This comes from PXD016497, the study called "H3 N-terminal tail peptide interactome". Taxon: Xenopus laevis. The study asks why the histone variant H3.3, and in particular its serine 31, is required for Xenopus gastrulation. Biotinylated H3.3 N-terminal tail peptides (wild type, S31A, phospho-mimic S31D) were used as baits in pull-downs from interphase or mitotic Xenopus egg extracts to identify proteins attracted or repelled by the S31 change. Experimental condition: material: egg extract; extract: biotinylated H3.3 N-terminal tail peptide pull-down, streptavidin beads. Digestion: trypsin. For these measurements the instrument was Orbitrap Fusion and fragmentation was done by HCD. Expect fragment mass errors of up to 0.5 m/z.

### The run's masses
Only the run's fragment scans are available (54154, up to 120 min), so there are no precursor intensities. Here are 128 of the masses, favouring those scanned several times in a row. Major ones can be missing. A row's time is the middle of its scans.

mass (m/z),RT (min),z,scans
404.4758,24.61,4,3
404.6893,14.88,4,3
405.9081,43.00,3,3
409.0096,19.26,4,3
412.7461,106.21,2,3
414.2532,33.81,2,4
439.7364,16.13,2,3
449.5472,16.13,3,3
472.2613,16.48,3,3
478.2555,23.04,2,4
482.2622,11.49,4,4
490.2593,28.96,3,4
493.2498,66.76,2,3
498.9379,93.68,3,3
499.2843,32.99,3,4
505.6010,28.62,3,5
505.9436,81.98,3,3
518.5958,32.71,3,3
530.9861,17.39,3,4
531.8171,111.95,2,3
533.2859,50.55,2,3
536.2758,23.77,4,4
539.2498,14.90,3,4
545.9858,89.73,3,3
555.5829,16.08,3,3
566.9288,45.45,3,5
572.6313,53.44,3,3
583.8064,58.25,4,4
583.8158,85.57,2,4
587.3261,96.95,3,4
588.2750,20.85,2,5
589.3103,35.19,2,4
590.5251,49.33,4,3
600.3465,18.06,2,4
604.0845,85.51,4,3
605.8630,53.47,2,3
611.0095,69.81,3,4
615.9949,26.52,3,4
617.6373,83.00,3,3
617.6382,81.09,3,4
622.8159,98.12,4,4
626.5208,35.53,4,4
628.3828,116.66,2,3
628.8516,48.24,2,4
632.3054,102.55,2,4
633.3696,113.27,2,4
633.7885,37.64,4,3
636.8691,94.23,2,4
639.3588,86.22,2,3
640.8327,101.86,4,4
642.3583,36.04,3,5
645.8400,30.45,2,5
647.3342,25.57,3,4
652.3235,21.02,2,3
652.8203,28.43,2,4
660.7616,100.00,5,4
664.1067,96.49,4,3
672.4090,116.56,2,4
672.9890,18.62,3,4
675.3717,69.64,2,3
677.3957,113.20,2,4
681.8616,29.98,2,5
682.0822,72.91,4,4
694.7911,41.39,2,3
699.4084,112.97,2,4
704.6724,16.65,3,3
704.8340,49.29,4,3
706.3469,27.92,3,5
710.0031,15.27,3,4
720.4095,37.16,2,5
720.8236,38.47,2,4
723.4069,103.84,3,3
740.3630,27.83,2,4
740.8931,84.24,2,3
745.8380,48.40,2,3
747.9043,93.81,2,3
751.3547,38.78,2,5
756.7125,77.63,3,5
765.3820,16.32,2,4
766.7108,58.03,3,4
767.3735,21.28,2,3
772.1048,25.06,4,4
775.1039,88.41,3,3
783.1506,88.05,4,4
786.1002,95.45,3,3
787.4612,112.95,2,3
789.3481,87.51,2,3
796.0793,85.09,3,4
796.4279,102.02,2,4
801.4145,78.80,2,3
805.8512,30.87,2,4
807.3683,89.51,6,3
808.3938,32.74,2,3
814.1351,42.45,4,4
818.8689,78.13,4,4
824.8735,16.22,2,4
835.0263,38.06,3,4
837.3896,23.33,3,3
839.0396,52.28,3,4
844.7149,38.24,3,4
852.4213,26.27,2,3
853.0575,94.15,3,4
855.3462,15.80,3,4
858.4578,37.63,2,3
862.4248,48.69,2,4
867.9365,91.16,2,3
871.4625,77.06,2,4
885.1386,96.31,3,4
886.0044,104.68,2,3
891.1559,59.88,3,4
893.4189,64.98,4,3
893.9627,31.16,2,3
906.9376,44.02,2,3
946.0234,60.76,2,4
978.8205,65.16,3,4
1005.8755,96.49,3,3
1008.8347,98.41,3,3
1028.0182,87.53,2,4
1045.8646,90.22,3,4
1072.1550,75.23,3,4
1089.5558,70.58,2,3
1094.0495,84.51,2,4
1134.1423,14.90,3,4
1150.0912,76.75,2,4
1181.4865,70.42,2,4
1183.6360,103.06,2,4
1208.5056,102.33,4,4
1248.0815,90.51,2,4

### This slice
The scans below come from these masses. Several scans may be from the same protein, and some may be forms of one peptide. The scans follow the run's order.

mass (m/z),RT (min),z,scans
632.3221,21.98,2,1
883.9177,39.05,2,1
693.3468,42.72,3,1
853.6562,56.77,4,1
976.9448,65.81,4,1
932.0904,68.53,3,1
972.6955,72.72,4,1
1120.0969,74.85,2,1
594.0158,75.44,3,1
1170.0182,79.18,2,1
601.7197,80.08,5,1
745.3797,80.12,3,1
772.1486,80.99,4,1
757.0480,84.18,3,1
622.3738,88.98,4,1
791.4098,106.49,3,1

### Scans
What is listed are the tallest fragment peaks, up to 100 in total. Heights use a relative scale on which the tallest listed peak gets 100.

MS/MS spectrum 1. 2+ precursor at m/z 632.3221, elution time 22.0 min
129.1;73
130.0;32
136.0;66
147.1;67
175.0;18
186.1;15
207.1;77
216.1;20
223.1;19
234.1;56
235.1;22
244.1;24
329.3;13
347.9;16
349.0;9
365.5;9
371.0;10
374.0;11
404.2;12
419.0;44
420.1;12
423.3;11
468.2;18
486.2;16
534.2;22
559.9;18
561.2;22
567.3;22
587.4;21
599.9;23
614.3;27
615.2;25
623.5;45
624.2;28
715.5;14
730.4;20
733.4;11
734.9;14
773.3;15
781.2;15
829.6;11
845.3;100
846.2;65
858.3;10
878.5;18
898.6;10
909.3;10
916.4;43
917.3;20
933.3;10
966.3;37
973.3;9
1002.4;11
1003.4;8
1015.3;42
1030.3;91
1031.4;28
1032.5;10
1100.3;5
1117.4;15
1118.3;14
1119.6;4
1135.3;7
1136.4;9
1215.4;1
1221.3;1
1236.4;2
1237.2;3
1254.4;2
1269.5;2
Assigned peaks:
147.1	y1 +K
234.1	y2 +S
419.0	y4 +AN
534.2	y5 +D
244.1	b2 +SR
486.2	b4 +LE
730.4	b6 +ML
845.3	b7 +D
423.3	b7^2
916.4	b8 +A
1030.3	b9 +N
1117.4	b10 +S
129.1	y1-H2O
468.2	b4-H2O
1100.3	b10-NH3
216.1	a2
329.3	a3
1002.4	y9-H2O or a9
623.5	precursor-H2O^2
420.1	y4 isotope
846.2	b7 isotope
917.3	b8 isotope
1031.4	b9 isotope
1118.3	b10 isotope
Peptide call: SRLEMLDANSK (99%)
Protein: Clathrin light chain (clta.L, Q0IH96)

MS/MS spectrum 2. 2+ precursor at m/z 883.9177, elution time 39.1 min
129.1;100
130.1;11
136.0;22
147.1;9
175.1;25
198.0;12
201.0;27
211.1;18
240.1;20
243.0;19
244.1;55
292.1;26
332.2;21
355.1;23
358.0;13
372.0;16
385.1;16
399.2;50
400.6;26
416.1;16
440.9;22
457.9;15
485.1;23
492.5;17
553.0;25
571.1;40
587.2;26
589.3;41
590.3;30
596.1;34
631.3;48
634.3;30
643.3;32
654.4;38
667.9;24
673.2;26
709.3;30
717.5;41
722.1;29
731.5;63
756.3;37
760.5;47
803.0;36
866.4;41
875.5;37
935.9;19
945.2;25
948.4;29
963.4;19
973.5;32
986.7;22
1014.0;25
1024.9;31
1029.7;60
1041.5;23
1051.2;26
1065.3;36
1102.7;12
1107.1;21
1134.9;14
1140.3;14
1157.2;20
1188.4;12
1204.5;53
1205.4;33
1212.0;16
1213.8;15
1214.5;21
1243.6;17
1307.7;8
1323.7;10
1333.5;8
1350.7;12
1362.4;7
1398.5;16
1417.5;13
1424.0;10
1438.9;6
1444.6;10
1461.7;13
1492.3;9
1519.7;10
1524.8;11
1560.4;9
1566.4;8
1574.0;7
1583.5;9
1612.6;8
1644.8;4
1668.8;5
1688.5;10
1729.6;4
Assigned peaks:
1065.3	y9
1307.7	y11 +EL
654.4	y11^2
201.0	b2 +AE
332.2	b3 +M
589.3	b5 +KE
945.2	b8 +LNE
1204.5	b10 +MQ
1461.7	b12 +KE
731.5	b12^2
571.1	b5-H2O
1444.6	b12-NH3
1205.4	b10 isotope
Peptide call: AEMKELNEMQKEVST (60%)
Protein: Epithelial cell adhesion molecule L homeolog precursor (epcam.L, Q8AWG0), if the peptide is right

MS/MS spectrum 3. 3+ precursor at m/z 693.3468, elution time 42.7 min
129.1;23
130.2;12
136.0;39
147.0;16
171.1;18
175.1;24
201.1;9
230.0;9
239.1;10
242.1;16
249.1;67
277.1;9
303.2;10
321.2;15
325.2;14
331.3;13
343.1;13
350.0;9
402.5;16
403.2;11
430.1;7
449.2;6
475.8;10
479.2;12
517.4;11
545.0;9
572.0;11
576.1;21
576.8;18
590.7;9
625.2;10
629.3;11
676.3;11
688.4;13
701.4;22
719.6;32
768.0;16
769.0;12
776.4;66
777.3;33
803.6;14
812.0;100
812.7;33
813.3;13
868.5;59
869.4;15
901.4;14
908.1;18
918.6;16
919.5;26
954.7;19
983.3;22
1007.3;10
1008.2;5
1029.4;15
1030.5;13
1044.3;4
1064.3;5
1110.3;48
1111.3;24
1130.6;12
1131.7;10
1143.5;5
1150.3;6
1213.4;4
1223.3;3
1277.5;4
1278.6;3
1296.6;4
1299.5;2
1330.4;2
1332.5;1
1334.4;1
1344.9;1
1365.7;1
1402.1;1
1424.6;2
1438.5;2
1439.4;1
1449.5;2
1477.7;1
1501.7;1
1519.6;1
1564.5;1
Assigned peaks:
175.1	y1 +R
331.3	y2 +R
576.8	y10^2
719.6	y13^2 +GND
776.4	y14^2 +N
812.0	y15^2 +A
868.5	y16^2 +L
954.7	y18^2 +AT
983.3	y19^2 +G
171.1	b2 +LG
242.1	b3 +A
343.1	b4 +T
321.2	b7^2 +LAN
1143.5	b12
676.3	y5-H2O
325.2	b4-H2O
136.0	Y immonium
Peptide call: LGATLANGNDSEAAVEAYRR (99%)
Protein: Peroxisomal targeting signal 1 receptor (pex5.S, A0A1L8FDW4)

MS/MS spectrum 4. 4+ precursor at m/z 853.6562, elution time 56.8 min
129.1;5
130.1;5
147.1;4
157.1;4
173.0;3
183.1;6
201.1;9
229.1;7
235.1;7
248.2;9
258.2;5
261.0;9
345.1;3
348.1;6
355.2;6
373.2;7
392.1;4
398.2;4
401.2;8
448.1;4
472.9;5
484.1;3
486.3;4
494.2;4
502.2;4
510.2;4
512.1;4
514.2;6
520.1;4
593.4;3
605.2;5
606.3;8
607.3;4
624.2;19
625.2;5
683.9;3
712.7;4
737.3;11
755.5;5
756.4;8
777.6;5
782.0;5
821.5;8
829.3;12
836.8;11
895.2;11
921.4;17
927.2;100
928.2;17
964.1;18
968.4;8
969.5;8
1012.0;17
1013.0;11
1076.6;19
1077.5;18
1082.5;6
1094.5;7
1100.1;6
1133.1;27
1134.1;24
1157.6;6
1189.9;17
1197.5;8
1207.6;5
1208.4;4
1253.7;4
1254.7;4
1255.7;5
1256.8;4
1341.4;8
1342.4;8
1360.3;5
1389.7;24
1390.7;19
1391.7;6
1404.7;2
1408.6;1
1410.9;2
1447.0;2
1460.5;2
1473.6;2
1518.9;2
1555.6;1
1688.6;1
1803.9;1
Assigned peaks:
147.1	y1 +K
248.2	y2 +T
448.1	y4 +TV
606.3	y6 +SA
755.5	y14^2
968.4	y18^2
1012.0	y19^2 +S
1076.6	y20^2 +E
1133.1	y21^2 +L
1189.9	y22^2 +I
836.8	y23^3 +E
1341.4	y25^2 +SS
1389.7	y26^2 +P
927.2	y26^3
229.1	b2 +LD
373.2	b4 +GS
129.1	y1-H2O
355.2	b4-H2O
486.3	b5-H2O
201.1	a2
258.2	a3
607.3	y6 isotope
Peptide call: LDGSMEPSSEILESSSHDRQVGAQTYSATVTK at M+1 (99%)
Protein: WD repeat domain phosphoinositide-interacting protein 2 (wipi2, Q7ZWU5)

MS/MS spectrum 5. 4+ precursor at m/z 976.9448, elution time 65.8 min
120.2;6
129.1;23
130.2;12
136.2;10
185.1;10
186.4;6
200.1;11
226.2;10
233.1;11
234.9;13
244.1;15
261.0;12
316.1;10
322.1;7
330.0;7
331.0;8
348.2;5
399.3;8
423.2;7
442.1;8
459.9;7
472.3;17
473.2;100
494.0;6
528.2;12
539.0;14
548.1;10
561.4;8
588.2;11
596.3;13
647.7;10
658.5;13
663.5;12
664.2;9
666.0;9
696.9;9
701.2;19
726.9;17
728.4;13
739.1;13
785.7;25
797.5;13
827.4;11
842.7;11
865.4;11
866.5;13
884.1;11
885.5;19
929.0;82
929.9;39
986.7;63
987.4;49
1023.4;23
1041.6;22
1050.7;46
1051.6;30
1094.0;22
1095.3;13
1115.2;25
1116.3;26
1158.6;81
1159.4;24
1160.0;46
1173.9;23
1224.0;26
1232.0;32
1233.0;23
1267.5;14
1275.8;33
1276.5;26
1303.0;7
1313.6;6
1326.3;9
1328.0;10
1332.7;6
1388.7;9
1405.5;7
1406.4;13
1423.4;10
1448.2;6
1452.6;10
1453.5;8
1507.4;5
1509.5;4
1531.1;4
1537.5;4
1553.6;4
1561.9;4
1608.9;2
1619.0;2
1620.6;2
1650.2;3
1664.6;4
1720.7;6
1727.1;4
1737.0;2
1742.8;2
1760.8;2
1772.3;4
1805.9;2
Assigned peaks:
528.2	y4
797.5	y6 +LR
399.3	y6^2
664.2	y11^2
785.7	y13^2 +NE
885.5	y15^2 +SL
929.0	y16^2 +S
986.7	y17^2 +D
1050.7	y18^2 +Q
1115.2	y19^2 +E
1158.6	y20^2 +S
1232.0	y21^2 +F
1275.8	y22^2 +S
185.1	b2 +IA
129.1	y1-H2O
866.5	y7-H2O
1041.6	y18-H2O^2
728.4	y12^2 or b7-NH3
120.2	F immonium
136.2	Y immonium
Peptide call: IADSQDDSM(ox)DPYSFSEQDSSLNENLSQSLRPQRK at M+1 (98%)
Protein: Maternal DNA replication licensing factor mcm3 (mmcm3, P49739)

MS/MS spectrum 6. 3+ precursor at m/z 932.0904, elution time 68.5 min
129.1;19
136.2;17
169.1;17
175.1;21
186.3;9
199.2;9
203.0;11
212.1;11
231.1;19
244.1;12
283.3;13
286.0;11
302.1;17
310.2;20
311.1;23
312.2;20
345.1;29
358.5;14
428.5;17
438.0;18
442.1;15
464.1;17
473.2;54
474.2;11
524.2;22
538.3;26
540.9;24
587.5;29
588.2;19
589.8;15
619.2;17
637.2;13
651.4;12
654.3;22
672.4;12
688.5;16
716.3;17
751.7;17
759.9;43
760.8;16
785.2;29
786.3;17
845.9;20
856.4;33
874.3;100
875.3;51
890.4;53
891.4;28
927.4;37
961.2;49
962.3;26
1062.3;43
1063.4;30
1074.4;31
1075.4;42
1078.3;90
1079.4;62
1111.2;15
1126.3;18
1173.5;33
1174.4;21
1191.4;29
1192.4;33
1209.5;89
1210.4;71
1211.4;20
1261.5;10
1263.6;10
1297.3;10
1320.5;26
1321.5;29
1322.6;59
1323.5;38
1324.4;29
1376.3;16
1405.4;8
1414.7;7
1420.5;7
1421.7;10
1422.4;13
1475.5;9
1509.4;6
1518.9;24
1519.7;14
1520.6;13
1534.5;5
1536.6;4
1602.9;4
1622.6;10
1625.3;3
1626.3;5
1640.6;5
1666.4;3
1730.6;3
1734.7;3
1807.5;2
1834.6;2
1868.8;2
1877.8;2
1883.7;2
Assigned peaks:
175.1	y1 +R
619.2	y4 +EWE
310.2	y4^2
874.3	y7 +PGT
1062.3	y9 +TS
1191.4	y10 +E
1320.5	y11 +E
1534.5	y13 +DV
856.4	b8
927.4	b9 +A
464.1	b9^2
1074.4	b10 +F
1173.5	b11 +V
688.5	b13^2 +SD
473.2	y3-NH3
169.1	b2-NH3
961.2	y8 or b18^2
474.2	y3-NH3 isotope
875.3	y7 isotope
1063.4	y9 isotope
1174.4	b11 isotope
Peptide call: ANNRAAEEAFVSDVEETSPGTEWER (99%)
Protein: Clathrin light chain (clta.L, Q0IH96)

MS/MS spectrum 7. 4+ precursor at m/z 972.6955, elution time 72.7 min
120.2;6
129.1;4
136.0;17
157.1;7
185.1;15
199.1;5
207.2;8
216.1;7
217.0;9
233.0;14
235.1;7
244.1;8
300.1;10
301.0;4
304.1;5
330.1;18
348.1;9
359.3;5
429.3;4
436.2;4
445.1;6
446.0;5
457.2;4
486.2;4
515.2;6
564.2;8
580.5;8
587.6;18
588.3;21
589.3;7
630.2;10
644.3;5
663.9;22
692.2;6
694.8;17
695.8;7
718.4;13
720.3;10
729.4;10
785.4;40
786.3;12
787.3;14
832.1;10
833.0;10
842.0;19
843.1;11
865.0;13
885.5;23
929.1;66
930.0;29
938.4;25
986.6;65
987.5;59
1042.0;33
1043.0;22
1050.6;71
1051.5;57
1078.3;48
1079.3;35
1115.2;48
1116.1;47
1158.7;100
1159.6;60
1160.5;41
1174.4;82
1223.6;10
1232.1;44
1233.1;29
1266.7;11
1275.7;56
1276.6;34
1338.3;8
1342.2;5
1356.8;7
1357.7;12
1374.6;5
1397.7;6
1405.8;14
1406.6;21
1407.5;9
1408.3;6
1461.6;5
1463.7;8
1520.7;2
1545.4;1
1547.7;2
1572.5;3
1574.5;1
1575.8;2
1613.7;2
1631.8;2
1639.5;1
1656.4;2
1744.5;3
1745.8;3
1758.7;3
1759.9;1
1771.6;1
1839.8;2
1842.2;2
Assigned peaks:
216.1	y3^2 +QRK
663.9	y11^2
785.4	y13^2 +NE
842.0	y14^2 +L
885.5	y15^2 +S
929.1	y16^2 +S
986.6	y17^2 +D
1050.6	y18^2 +Q
1115.2	y19^2 +E
1158.7	y20^2 +S
1232.1	y21^2 +F
1275.7	y22^2 +S
1405.8	y24^2 +PY
1463.7	y25^2 +D
185.1	b2 +IA
300.1	b3 +D
515.2	b5 +SQ
630.2	b6 +D
832.1	b8 +DS
1078.3	b10 +MD
588.3	b11^2 +P
129.1	y1-H2O
1266.7	y22-H2O^2
157.1	a2
1338.3	b12 or b24^2
120.2	F immonium
136.0	Y immonium
1079.3	b10 isotope
Peptide call: IADSQDDSMDPYSFSEQDSSLNENLSQSLRPQRK (99%)
Protein: Maternal DNA replication licensing factor mcm3 (mmcm3, P49739)

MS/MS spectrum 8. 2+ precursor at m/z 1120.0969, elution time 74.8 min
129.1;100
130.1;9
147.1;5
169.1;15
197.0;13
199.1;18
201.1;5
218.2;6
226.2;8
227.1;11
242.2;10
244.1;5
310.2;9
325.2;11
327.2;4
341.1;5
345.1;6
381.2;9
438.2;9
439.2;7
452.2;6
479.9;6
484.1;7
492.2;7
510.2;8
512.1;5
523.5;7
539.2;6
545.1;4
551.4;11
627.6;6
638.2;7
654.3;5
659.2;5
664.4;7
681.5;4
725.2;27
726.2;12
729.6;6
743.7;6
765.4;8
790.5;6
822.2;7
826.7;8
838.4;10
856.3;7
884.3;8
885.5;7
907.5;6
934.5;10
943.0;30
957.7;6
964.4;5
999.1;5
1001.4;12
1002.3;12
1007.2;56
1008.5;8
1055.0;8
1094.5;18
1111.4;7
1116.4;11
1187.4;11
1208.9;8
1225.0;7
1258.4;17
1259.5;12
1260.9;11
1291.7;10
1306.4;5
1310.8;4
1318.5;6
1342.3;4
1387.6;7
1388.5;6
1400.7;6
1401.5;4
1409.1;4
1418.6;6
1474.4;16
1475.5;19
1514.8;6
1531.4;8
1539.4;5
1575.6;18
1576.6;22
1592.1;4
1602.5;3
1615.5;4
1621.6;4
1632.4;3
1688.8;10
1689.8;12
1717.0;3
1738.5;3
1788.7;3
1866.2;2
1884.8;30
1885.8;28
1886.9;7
Assigned peaks:
147.1	y1 +K
218.2	y2 +A
381.2	y3 +Y
510.2	y4 +E
638.2	y5 +Q
725.2	y6 +S
838.4	y7 +I
1001.4	y8 +Y
1116.4	y9 +D
1187.4	y10 +A
1258.4	y11 +A
1387.6	y12 +E
1474.4	y13 +S
1575.6	y14 +T
1688.8	y15 +L
1884.8	y17 +PV
943.0	y17^2
1007.2	y18^2 +K
227.1	b2 +LI
452.2	b4 +KP
551.4	b5 +V
664.4	b6 +L
765.4	b7 +T
1514.8	b14
129.1	y1-H2O
492.2	y4-H2O
964.4	b9-NH3
199.1	a2
327.2	a3
726.2	y6 isotope
1259.5	y11 isotope
1388.5	y12 isotope
1689.8	y15 isotope
1885.8	y17 isotope
Peptide call: LIKPVLTSEAADYISQEYAK (99%)
Protein: Maternal DNA replication licensing factor mcm3 (mmcm3, P49739)

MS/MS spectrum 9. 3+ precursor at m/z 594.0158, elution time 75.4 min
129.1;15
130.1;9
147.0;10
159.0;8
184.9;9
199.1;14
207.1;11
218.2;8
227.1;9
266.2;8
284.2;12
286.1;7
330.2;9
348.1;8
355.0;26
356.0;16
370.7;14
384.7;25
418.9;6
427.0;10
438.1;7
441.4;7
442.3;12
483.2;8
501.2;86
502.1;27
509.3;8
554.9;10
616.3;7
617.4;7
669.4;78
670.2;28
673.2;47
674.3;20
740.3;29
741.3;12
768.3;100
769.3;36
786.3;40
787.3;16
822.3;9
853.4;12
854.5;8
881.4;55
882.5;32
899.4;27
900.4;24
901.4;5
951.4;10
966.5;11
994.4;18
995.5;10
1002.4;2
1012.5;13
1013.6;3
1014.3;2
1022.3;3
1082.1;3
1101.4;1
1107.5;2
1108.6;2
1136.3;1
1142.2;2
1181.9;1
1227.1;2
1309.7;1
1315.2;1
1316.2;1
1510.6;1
Assigned peaks:
147.0	y1 +K
218.2	y2 +A
159.0	y3^2 +V
501.2	y5 +PS
616.3	y6 +D
673.2	y7 +G
786.3	y8 +I
899.4	y9 +L
1012.5	y10 +L
442.3	b4
669.4	b6 +IN
768.3	b7 +V
881.4	b8 +L
994.4	b9 +L
1107.5	b10 +I
483.2	y5-H2O
740.3	a7
384.7	b7^2 or y8-H2O^2
502.1	y5 isotope
670.2	b6 isotope
674.3	y7 isotope
769.3	b7 isotope
787.3	y8 isotope
882.5	b8 isotope
995.5	b9 isotope
1013.6	y10 isotope
Peptide call: IRGDINVLLIGDPSVAK (99%)
Protein: Maternal DNA replication licensing factor mcm3 (mmcm3, P49739) (or a close relative)

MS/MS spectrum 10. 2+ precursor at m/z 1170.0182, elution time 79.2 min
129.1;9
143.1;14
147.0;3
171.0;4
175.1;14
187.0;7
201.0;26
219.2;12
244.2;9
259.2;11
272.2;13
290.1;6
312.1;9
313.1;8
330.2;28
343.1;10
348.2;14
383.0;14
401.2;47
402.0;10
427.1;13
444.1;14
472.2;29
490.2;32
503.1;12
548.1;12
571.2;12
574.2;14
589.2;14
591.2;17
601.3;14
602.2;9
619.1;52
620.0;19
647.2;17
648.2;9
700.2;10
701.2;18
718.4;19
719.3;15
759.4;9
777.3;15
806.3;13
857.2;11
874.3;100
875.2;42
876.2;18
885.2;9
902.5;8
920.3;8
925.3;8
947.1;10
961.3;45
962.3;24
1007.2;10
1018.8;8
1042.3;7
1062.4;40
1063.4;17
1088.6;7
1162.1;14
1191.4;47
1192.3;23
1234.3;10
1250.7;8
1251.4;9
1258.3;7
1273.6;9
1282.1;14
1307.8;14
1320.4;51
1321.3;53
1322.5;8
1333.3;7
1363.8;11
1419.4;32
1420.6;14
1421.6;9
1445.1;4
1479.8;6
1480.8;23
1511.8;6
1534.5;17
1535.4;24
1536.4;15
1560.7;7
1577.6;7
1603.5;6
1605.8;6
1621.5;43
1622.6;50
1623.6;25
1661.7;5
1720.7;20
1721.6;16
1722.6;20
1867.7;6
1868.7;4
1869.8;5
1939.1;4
Against scan 6, this peptide measures about 455.23 Da lighter. Shared peaks include scan 6's y1, y7, y9, y10, y11 and y13. Moved by the same mass: that scan's b8 to 401.2 (b4 here), b9 to 472.2 (b5 here).
Assigned peaks:
175.1	y1 +R
490.2	y3 +WE
874.3	y7
961.3	y8 +S
1062.4	y9 +T
1191.4	y10 +E
1320.4	y11 +E
1419.4	y12 +V
1534.5	y13 +D
1621.5	y14 +S
1867.7	y16 +FV
143.1	b2 +AA
401.2	b4 +EE
472.2	b5 +A
920.3	b9
857.2	y7-NH3
1603.5	y14-H2O
383.0	b4-H2O
700.2	b7-H2O
902.5	b9-H2O
444.1	a5
591.2	a6
619.1	b6 or y4
701.2	b7-NH3 or y12-H2O^2
777.3	y6 or a8
1720.7	y15 or b17
402.0	b4 isotope
875.2	y7 isotope
962.3	y8 isotope
1063.4	y9 isotope
1192.3	y10 isotope
1321.3	y11 isotope
1420.6	y12 isotope
1622.6	y14 isotope
1868.7	y16 isotope
Peptide call: AAEEAFVSDVEETSPGTEWER (99%)
Protein: Clathrin light chain (clta.L, Q0IH96)

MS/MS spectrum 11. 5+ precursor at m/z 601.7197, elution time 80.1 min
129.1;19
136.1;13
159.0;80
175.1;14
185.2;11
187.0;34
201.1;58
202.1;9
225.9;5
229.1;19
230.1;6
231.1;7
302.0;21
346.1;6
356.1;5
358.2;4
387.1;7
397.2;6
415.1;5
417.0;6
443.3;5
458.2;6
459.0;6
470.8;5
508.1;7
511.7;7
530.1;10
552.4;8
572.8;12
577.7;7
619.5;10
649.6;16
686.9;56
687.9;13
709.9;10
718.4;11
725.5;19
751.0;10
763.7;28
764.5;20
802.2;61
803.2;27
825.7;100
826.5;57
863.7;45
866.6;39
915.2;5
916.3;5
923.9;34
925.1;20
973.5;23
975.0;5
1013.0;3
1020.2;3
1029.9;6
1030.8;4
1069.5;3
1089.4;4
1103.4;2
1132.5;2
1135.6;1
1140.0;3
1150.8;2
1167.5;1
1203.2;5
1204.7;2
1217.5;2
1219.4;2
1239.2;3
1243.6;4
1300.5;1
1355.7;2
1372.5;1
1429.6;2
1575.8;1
Assigned peaks:
175.1	y1 +R
508.1	y4 +GIY
552.4	y9^2
751.0	y13^2
866.6	y15^2 +KC
923.9	y16^2 +D
973.5	y17^2 +V
649.6	y17^3
1029.9	y18^2 +L
725.5	y19^3 +D
763.7	y20^3 +D
825.7	y22^3 +AD
863.7	y23^3 +I
187.0	b2 +SV
302.0	b3 +D
415.1	b4 +I
1355.7	y12-NH3
915.2	y16-H2O^2
397.2	b4-H2O
1239.2	b23-H2O^2
159.0	a2
1243.6	a12
686.9	y12^2 or y18^3
802.2	y21^3 or y14^2
136.1	Y immonium
Peptide call: SVDIIADDDLVDKCKPGDRVQIVGIYR at M+2 (99%)
Protein: Maternal DNA replication licensing factor mcm3 (mmcm3, P49739)

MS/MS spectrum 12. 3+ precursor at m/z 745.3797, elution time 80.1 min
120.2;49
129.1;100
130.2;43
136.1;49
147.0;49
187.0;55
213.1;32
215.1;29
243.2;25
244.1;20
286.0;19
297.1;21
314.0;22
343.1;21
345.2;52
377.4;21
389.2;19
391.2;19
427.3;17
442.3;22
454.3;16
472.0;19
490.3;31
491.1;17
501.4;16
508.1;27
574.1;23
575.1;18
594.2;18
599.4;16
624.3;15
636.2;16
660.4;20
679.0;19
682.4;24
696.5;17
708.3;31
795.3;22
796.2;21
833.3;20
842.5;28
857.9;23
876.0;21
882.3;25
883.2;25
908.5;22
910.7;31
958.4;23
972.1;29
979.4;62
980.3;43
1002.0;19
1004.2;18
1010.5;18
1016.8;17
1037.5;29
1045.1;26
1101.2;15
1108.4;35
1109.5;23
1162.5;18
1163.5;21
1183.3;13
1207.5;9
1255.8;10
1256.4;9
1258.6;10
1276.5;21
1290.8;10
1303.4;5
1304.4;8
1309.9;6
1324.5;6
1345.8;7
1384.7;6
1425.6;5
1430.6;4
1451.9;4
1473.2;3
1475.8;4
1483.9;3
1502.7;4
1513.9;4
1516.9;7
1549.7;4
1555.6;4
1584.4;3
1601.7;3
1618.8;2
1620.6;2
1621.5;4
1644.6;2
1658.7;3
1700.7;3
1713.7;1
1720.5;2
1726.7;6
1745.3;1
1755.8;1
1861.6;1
Assigned peaks:
147.0	y1 +K
345.2	y3 +PT
508.1	y4 +Y
795.3	y7 +SSI
882.3	y8 +S
979.4	y9 +P
490.3	y9^2
599.4	y11^2 +AF
972.1	y18^2
1037.5	b9
1108.4	b10 +A
1726.7	b16
129.1	y1-H2O
708.3	y6 or b6
136.1	Y immonium
980.3	y9 isotope
1109.5	b10 isotope
Peptide call: KYSDLTSLEAFPSSSIYPTK (99%)
Protein: Maternal DNA replication licensing factor mcm3 (mmcm3, P49739)

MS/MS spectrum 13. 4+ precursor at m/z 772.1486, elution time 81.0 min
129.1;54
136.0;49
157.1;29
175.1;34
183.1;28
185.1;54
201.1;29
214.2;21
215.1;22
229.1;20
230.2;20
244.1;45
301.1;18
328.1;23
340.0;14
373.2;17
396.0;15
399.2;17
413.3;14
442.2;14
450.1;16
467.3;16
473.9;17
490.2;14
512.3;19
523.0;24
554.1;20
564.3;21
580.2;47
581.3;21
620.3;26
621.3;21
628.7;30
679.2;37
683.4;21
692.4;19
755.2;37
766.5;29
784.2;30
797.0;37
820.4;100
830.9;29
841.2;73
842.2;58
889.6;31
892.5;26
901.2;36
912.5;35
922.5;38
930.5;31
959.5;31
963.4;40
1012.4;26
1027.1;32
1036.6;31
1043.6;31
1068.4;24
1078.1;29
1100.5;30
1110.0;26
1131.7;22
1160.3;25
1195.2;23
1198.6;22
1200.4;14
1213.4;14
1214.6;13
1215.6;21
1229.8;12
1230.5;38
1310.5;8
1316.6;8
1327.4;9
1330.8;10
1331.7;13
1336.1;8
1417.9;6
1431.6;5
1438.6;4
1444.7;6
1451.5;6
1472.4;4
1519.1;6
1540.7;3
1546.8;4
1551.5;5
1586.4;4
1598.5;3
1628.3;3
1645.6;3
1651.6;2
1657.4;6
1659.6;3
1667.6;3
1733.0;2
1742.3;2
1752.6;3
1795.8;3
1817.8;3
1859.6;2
Assigned peaks: -
Peptide call: unidentified

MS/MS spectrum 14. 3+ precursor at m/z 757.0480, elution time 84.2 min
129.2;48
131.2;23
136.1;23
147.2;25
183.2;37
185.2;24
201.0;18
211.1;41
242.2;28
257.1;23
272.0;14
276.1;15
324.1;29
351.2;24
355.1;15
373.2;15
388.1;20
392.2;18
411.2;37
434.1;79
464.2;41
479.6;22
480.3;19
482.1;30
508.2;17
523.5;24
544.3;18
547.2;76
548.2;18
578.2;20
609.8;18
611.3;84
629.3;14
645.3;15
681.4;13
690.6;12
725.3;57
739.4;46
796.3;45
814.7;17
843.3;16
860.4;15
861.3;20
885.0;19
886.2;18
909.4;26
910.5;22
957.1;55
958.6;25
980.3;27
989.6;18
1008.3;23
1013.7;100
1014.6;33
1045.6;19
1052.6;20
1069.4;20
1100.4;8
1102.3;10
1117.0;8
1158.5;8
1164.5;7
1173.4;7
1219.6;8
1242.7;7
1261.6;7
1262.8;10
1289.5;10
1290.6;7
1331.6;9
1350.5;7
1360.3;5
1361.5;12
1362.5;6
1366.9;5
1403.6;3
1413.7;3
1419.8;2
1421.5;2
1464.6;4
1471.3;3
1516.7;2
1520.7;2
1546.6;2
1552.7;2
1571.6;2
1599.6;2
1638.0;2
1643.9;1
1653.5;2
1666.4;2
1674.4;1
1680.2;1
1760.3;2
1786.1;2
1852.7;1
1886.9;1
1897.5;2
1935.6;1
Assigned peaks:
147.2	y1 +K
392.2	y4 +SGT
578.2	y6 +DA
725.3	y7 +F
796.3	y8 +A
909.4	y9 +L
980.3	y10 +A
1164.5	y12 +LA
1261.6	y13 +P
885.0	y18^2
257.1	b3 +AAN
388.1	b4 +M
1008.3	b10
609.8	b12^2 +PL
1289.5	b13 +A
645.3	b13^2
1331.6	y14-NH3
544.3	b11-H2O^2
129.2	y1-H2O or b3^2
1290.6	b13 isotope
Peptide call: AANMIPAHDSPLAALAFDASGTK (99%)
Protein: WD repeat domain phosphoinositide-interacting protein 2 (wipi2, Q7ZWU5)

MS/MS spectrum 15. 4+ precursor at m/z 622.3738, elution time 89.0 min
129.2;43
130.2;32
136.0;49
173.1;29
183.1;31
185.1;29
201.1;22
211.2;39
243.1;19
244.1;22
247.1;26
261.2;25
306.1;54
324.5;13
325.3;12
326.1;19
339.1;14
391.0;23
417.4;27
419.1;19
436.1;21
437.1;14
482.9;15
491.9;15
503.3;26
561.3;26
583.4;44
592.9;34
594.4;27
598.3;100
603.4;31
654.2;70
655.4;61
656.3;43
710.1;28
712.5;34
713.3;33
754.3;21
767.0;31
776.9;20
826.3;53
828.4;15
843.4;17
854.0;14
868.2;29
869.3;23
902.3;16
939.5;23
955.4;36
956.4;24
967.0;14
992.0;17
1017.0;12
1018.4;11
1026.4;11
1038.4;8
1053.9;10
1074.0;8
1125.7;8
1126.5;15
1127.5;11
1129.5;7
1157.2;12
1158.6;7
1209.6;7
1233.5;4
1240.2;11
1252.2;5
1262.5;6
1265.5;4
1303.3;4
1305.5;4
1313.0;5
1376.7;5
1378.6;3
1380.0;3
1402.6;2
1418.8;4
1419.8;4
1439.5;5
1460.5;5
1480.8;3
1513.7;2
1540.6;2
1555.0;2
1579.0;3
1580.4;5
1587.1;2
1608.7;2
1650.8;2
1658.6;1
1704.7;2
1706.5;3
Assigned peaks:
583.4	y5
654.2	y6 +A
868.2	y8 +TI
955.4	y9 +S
1125.7	y11 +GI
712.5	y14^2 +SLV
1579.0	y16 +GP
854.0	y17^2 +K
211.2	b2 +IP
1262.5	b12
1418.8	b14 +VG
1129.5	y22-H2O^2
306.1	b3-H2O
419.1	b4-H2O
183.1	a2
710.1	b14^2 or b21^3
956.4	y9 isotope
1419.8	b14 isotope
Peptide call: IPILQTNKGPSLVGISTIASHLVK (98%)
Protein: Eukaryotic translation elongation factor 1 epsilon-1 (eef1e1.L, Q5U5C0)

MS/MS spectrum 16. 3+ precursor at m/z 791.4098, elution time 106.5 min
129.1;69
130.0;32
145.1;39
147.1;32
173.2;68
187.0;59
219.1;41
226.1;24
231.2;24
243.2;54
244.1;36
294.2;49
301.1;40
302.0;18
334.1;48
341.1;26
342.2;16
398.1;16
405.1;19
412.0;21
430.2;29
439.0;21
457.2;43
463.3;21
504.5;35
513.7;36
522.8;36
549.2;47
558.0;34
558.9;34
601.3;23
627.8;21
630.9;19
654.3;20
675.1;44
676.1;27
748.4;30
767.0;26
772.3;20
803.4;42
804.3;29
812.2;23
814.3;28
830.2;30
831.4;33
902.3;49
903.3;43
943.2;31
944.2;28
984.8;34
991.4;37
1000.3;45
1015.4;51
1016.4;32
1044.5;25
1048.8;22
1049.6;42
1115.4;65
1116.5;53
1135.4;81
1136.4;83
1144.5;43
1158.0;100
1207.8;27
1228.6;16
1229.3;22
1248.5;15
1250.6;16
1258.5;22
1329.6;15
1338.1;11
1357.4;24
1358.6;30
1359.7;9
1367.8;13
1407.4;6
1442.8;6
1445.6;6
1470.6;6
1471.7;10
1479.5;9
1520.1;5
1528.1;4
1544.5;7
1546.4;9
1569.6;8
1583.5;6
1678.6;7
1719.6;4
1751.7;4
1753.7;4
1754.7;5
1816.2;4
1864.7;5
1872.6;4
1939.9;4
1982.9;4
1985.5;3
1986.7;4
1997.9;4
Assigned peaks:
147.1	y1 +K
294.2	y2 +F
457.2	y3 +Y
803.4	y6 +QFA
902.3	y7 +V
1015.4	y8 +L
1144.5	y9 +E
1136.4	y19^2
814.3	b7
943.2	b8 +E
1044.5	b9 +T
522.8	b9^2
1115.4	b10 +A
558.0	b10^2
1228.6	b11 +L
1357.4	b12 +E
1470.6	b13 +L
1569.6	b14 +V
463.3	b8-H2O^2
549.2	b10-H2O^2
187.0	a2
1329.6	a12
1016.4	y8 isotope
1116.5	b10 isotope
Peptide call: TIERQDAETALELVQFAYFK (99%)
Protein: Maternal DNA replication licensing factor mcm3 (mmcm3, P49739)

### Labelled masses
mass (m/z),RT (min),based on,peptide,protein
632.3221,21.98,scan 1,SRLEMLDANSK,clta.L
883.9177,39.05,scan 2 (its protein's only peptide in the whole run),AEMKELNEMQKEVST (uncertain),"epcam.L, if the peptide is right (rests on one peptide)"
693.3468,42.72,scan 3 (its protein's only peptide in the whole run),LGATLANGNDSEAAVEAYRR,pex5.S (rests on one peptide)
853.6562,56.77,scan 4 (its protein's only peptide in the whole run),LDGSMEPSSEILESSSHDRQVGAQTYSATVTK at M+1,wipi2 (rests on one peptide)
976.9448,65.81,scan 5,IADSQDDSM(ox)DPYSFSEQDSSLNENLSQSLRPQRK at M+1,mmcm3
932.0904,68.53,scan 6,ANNRAAEEAFVSDVEETSPGTEWER,clta.L
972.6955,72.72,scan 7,IADSQDDSMDPYSFSEQDSSLNENLSQSLRPQRK,mmcm3
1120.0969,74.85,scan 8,LIKPVLTSEAADYISQEYAK,mmcm3
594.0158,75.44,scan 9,IRGDINVLLIGDPSVAK,mmcm3 (or a close relative)
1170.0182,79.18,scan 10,AAEEAFVSDVEETSPGTEWER,clta.L
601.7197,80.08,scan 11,SVDIIADDDLVDKCKPGDRVQIVGIYR at M+2,mmcm3
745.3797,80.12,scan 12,KYSDLTSLEAFPSSSIYPTK,mmcm3
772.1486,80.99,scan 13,unassigned,-
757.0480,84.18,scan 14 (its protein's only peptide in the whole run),AANMIPAHDSPLAALAFDASGTK,wipi2 (rests on one peptide)
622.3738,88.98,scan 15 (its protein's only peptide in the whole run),IPILQTNKGPSLVGISTIASHLVK,eef1e1.L (rests on one peptide)
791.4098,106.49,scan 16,TIERQDAETALELVQFAYFK,mmcm3

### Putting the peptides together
- Scans 1, 6 and 10: 3 peptides of Clathrin light chain (clta.L, Q0IH96). These scans cover residues 104-114 and 144-168 of its 203 residues.
- Scans 4 and 14: 2 peptides of WD repeat domain phosphoinositide-interacting protein 2 (wipi2, Q7ZWU5). These scans cover residues 176-198 and 357-388 of its 435 residues.
- Scans 5, 7, 8, 9, 11, 12 and 16: 6 peptides of Maternal DNA replication licensing factor mcm3 (mmcm3, P49739). These scans cover residues 158-177, 216-242, 335-351, 577-596, 636-655 and 694-727 of its 807 residues. 1 of the peptides could also come from a close relative.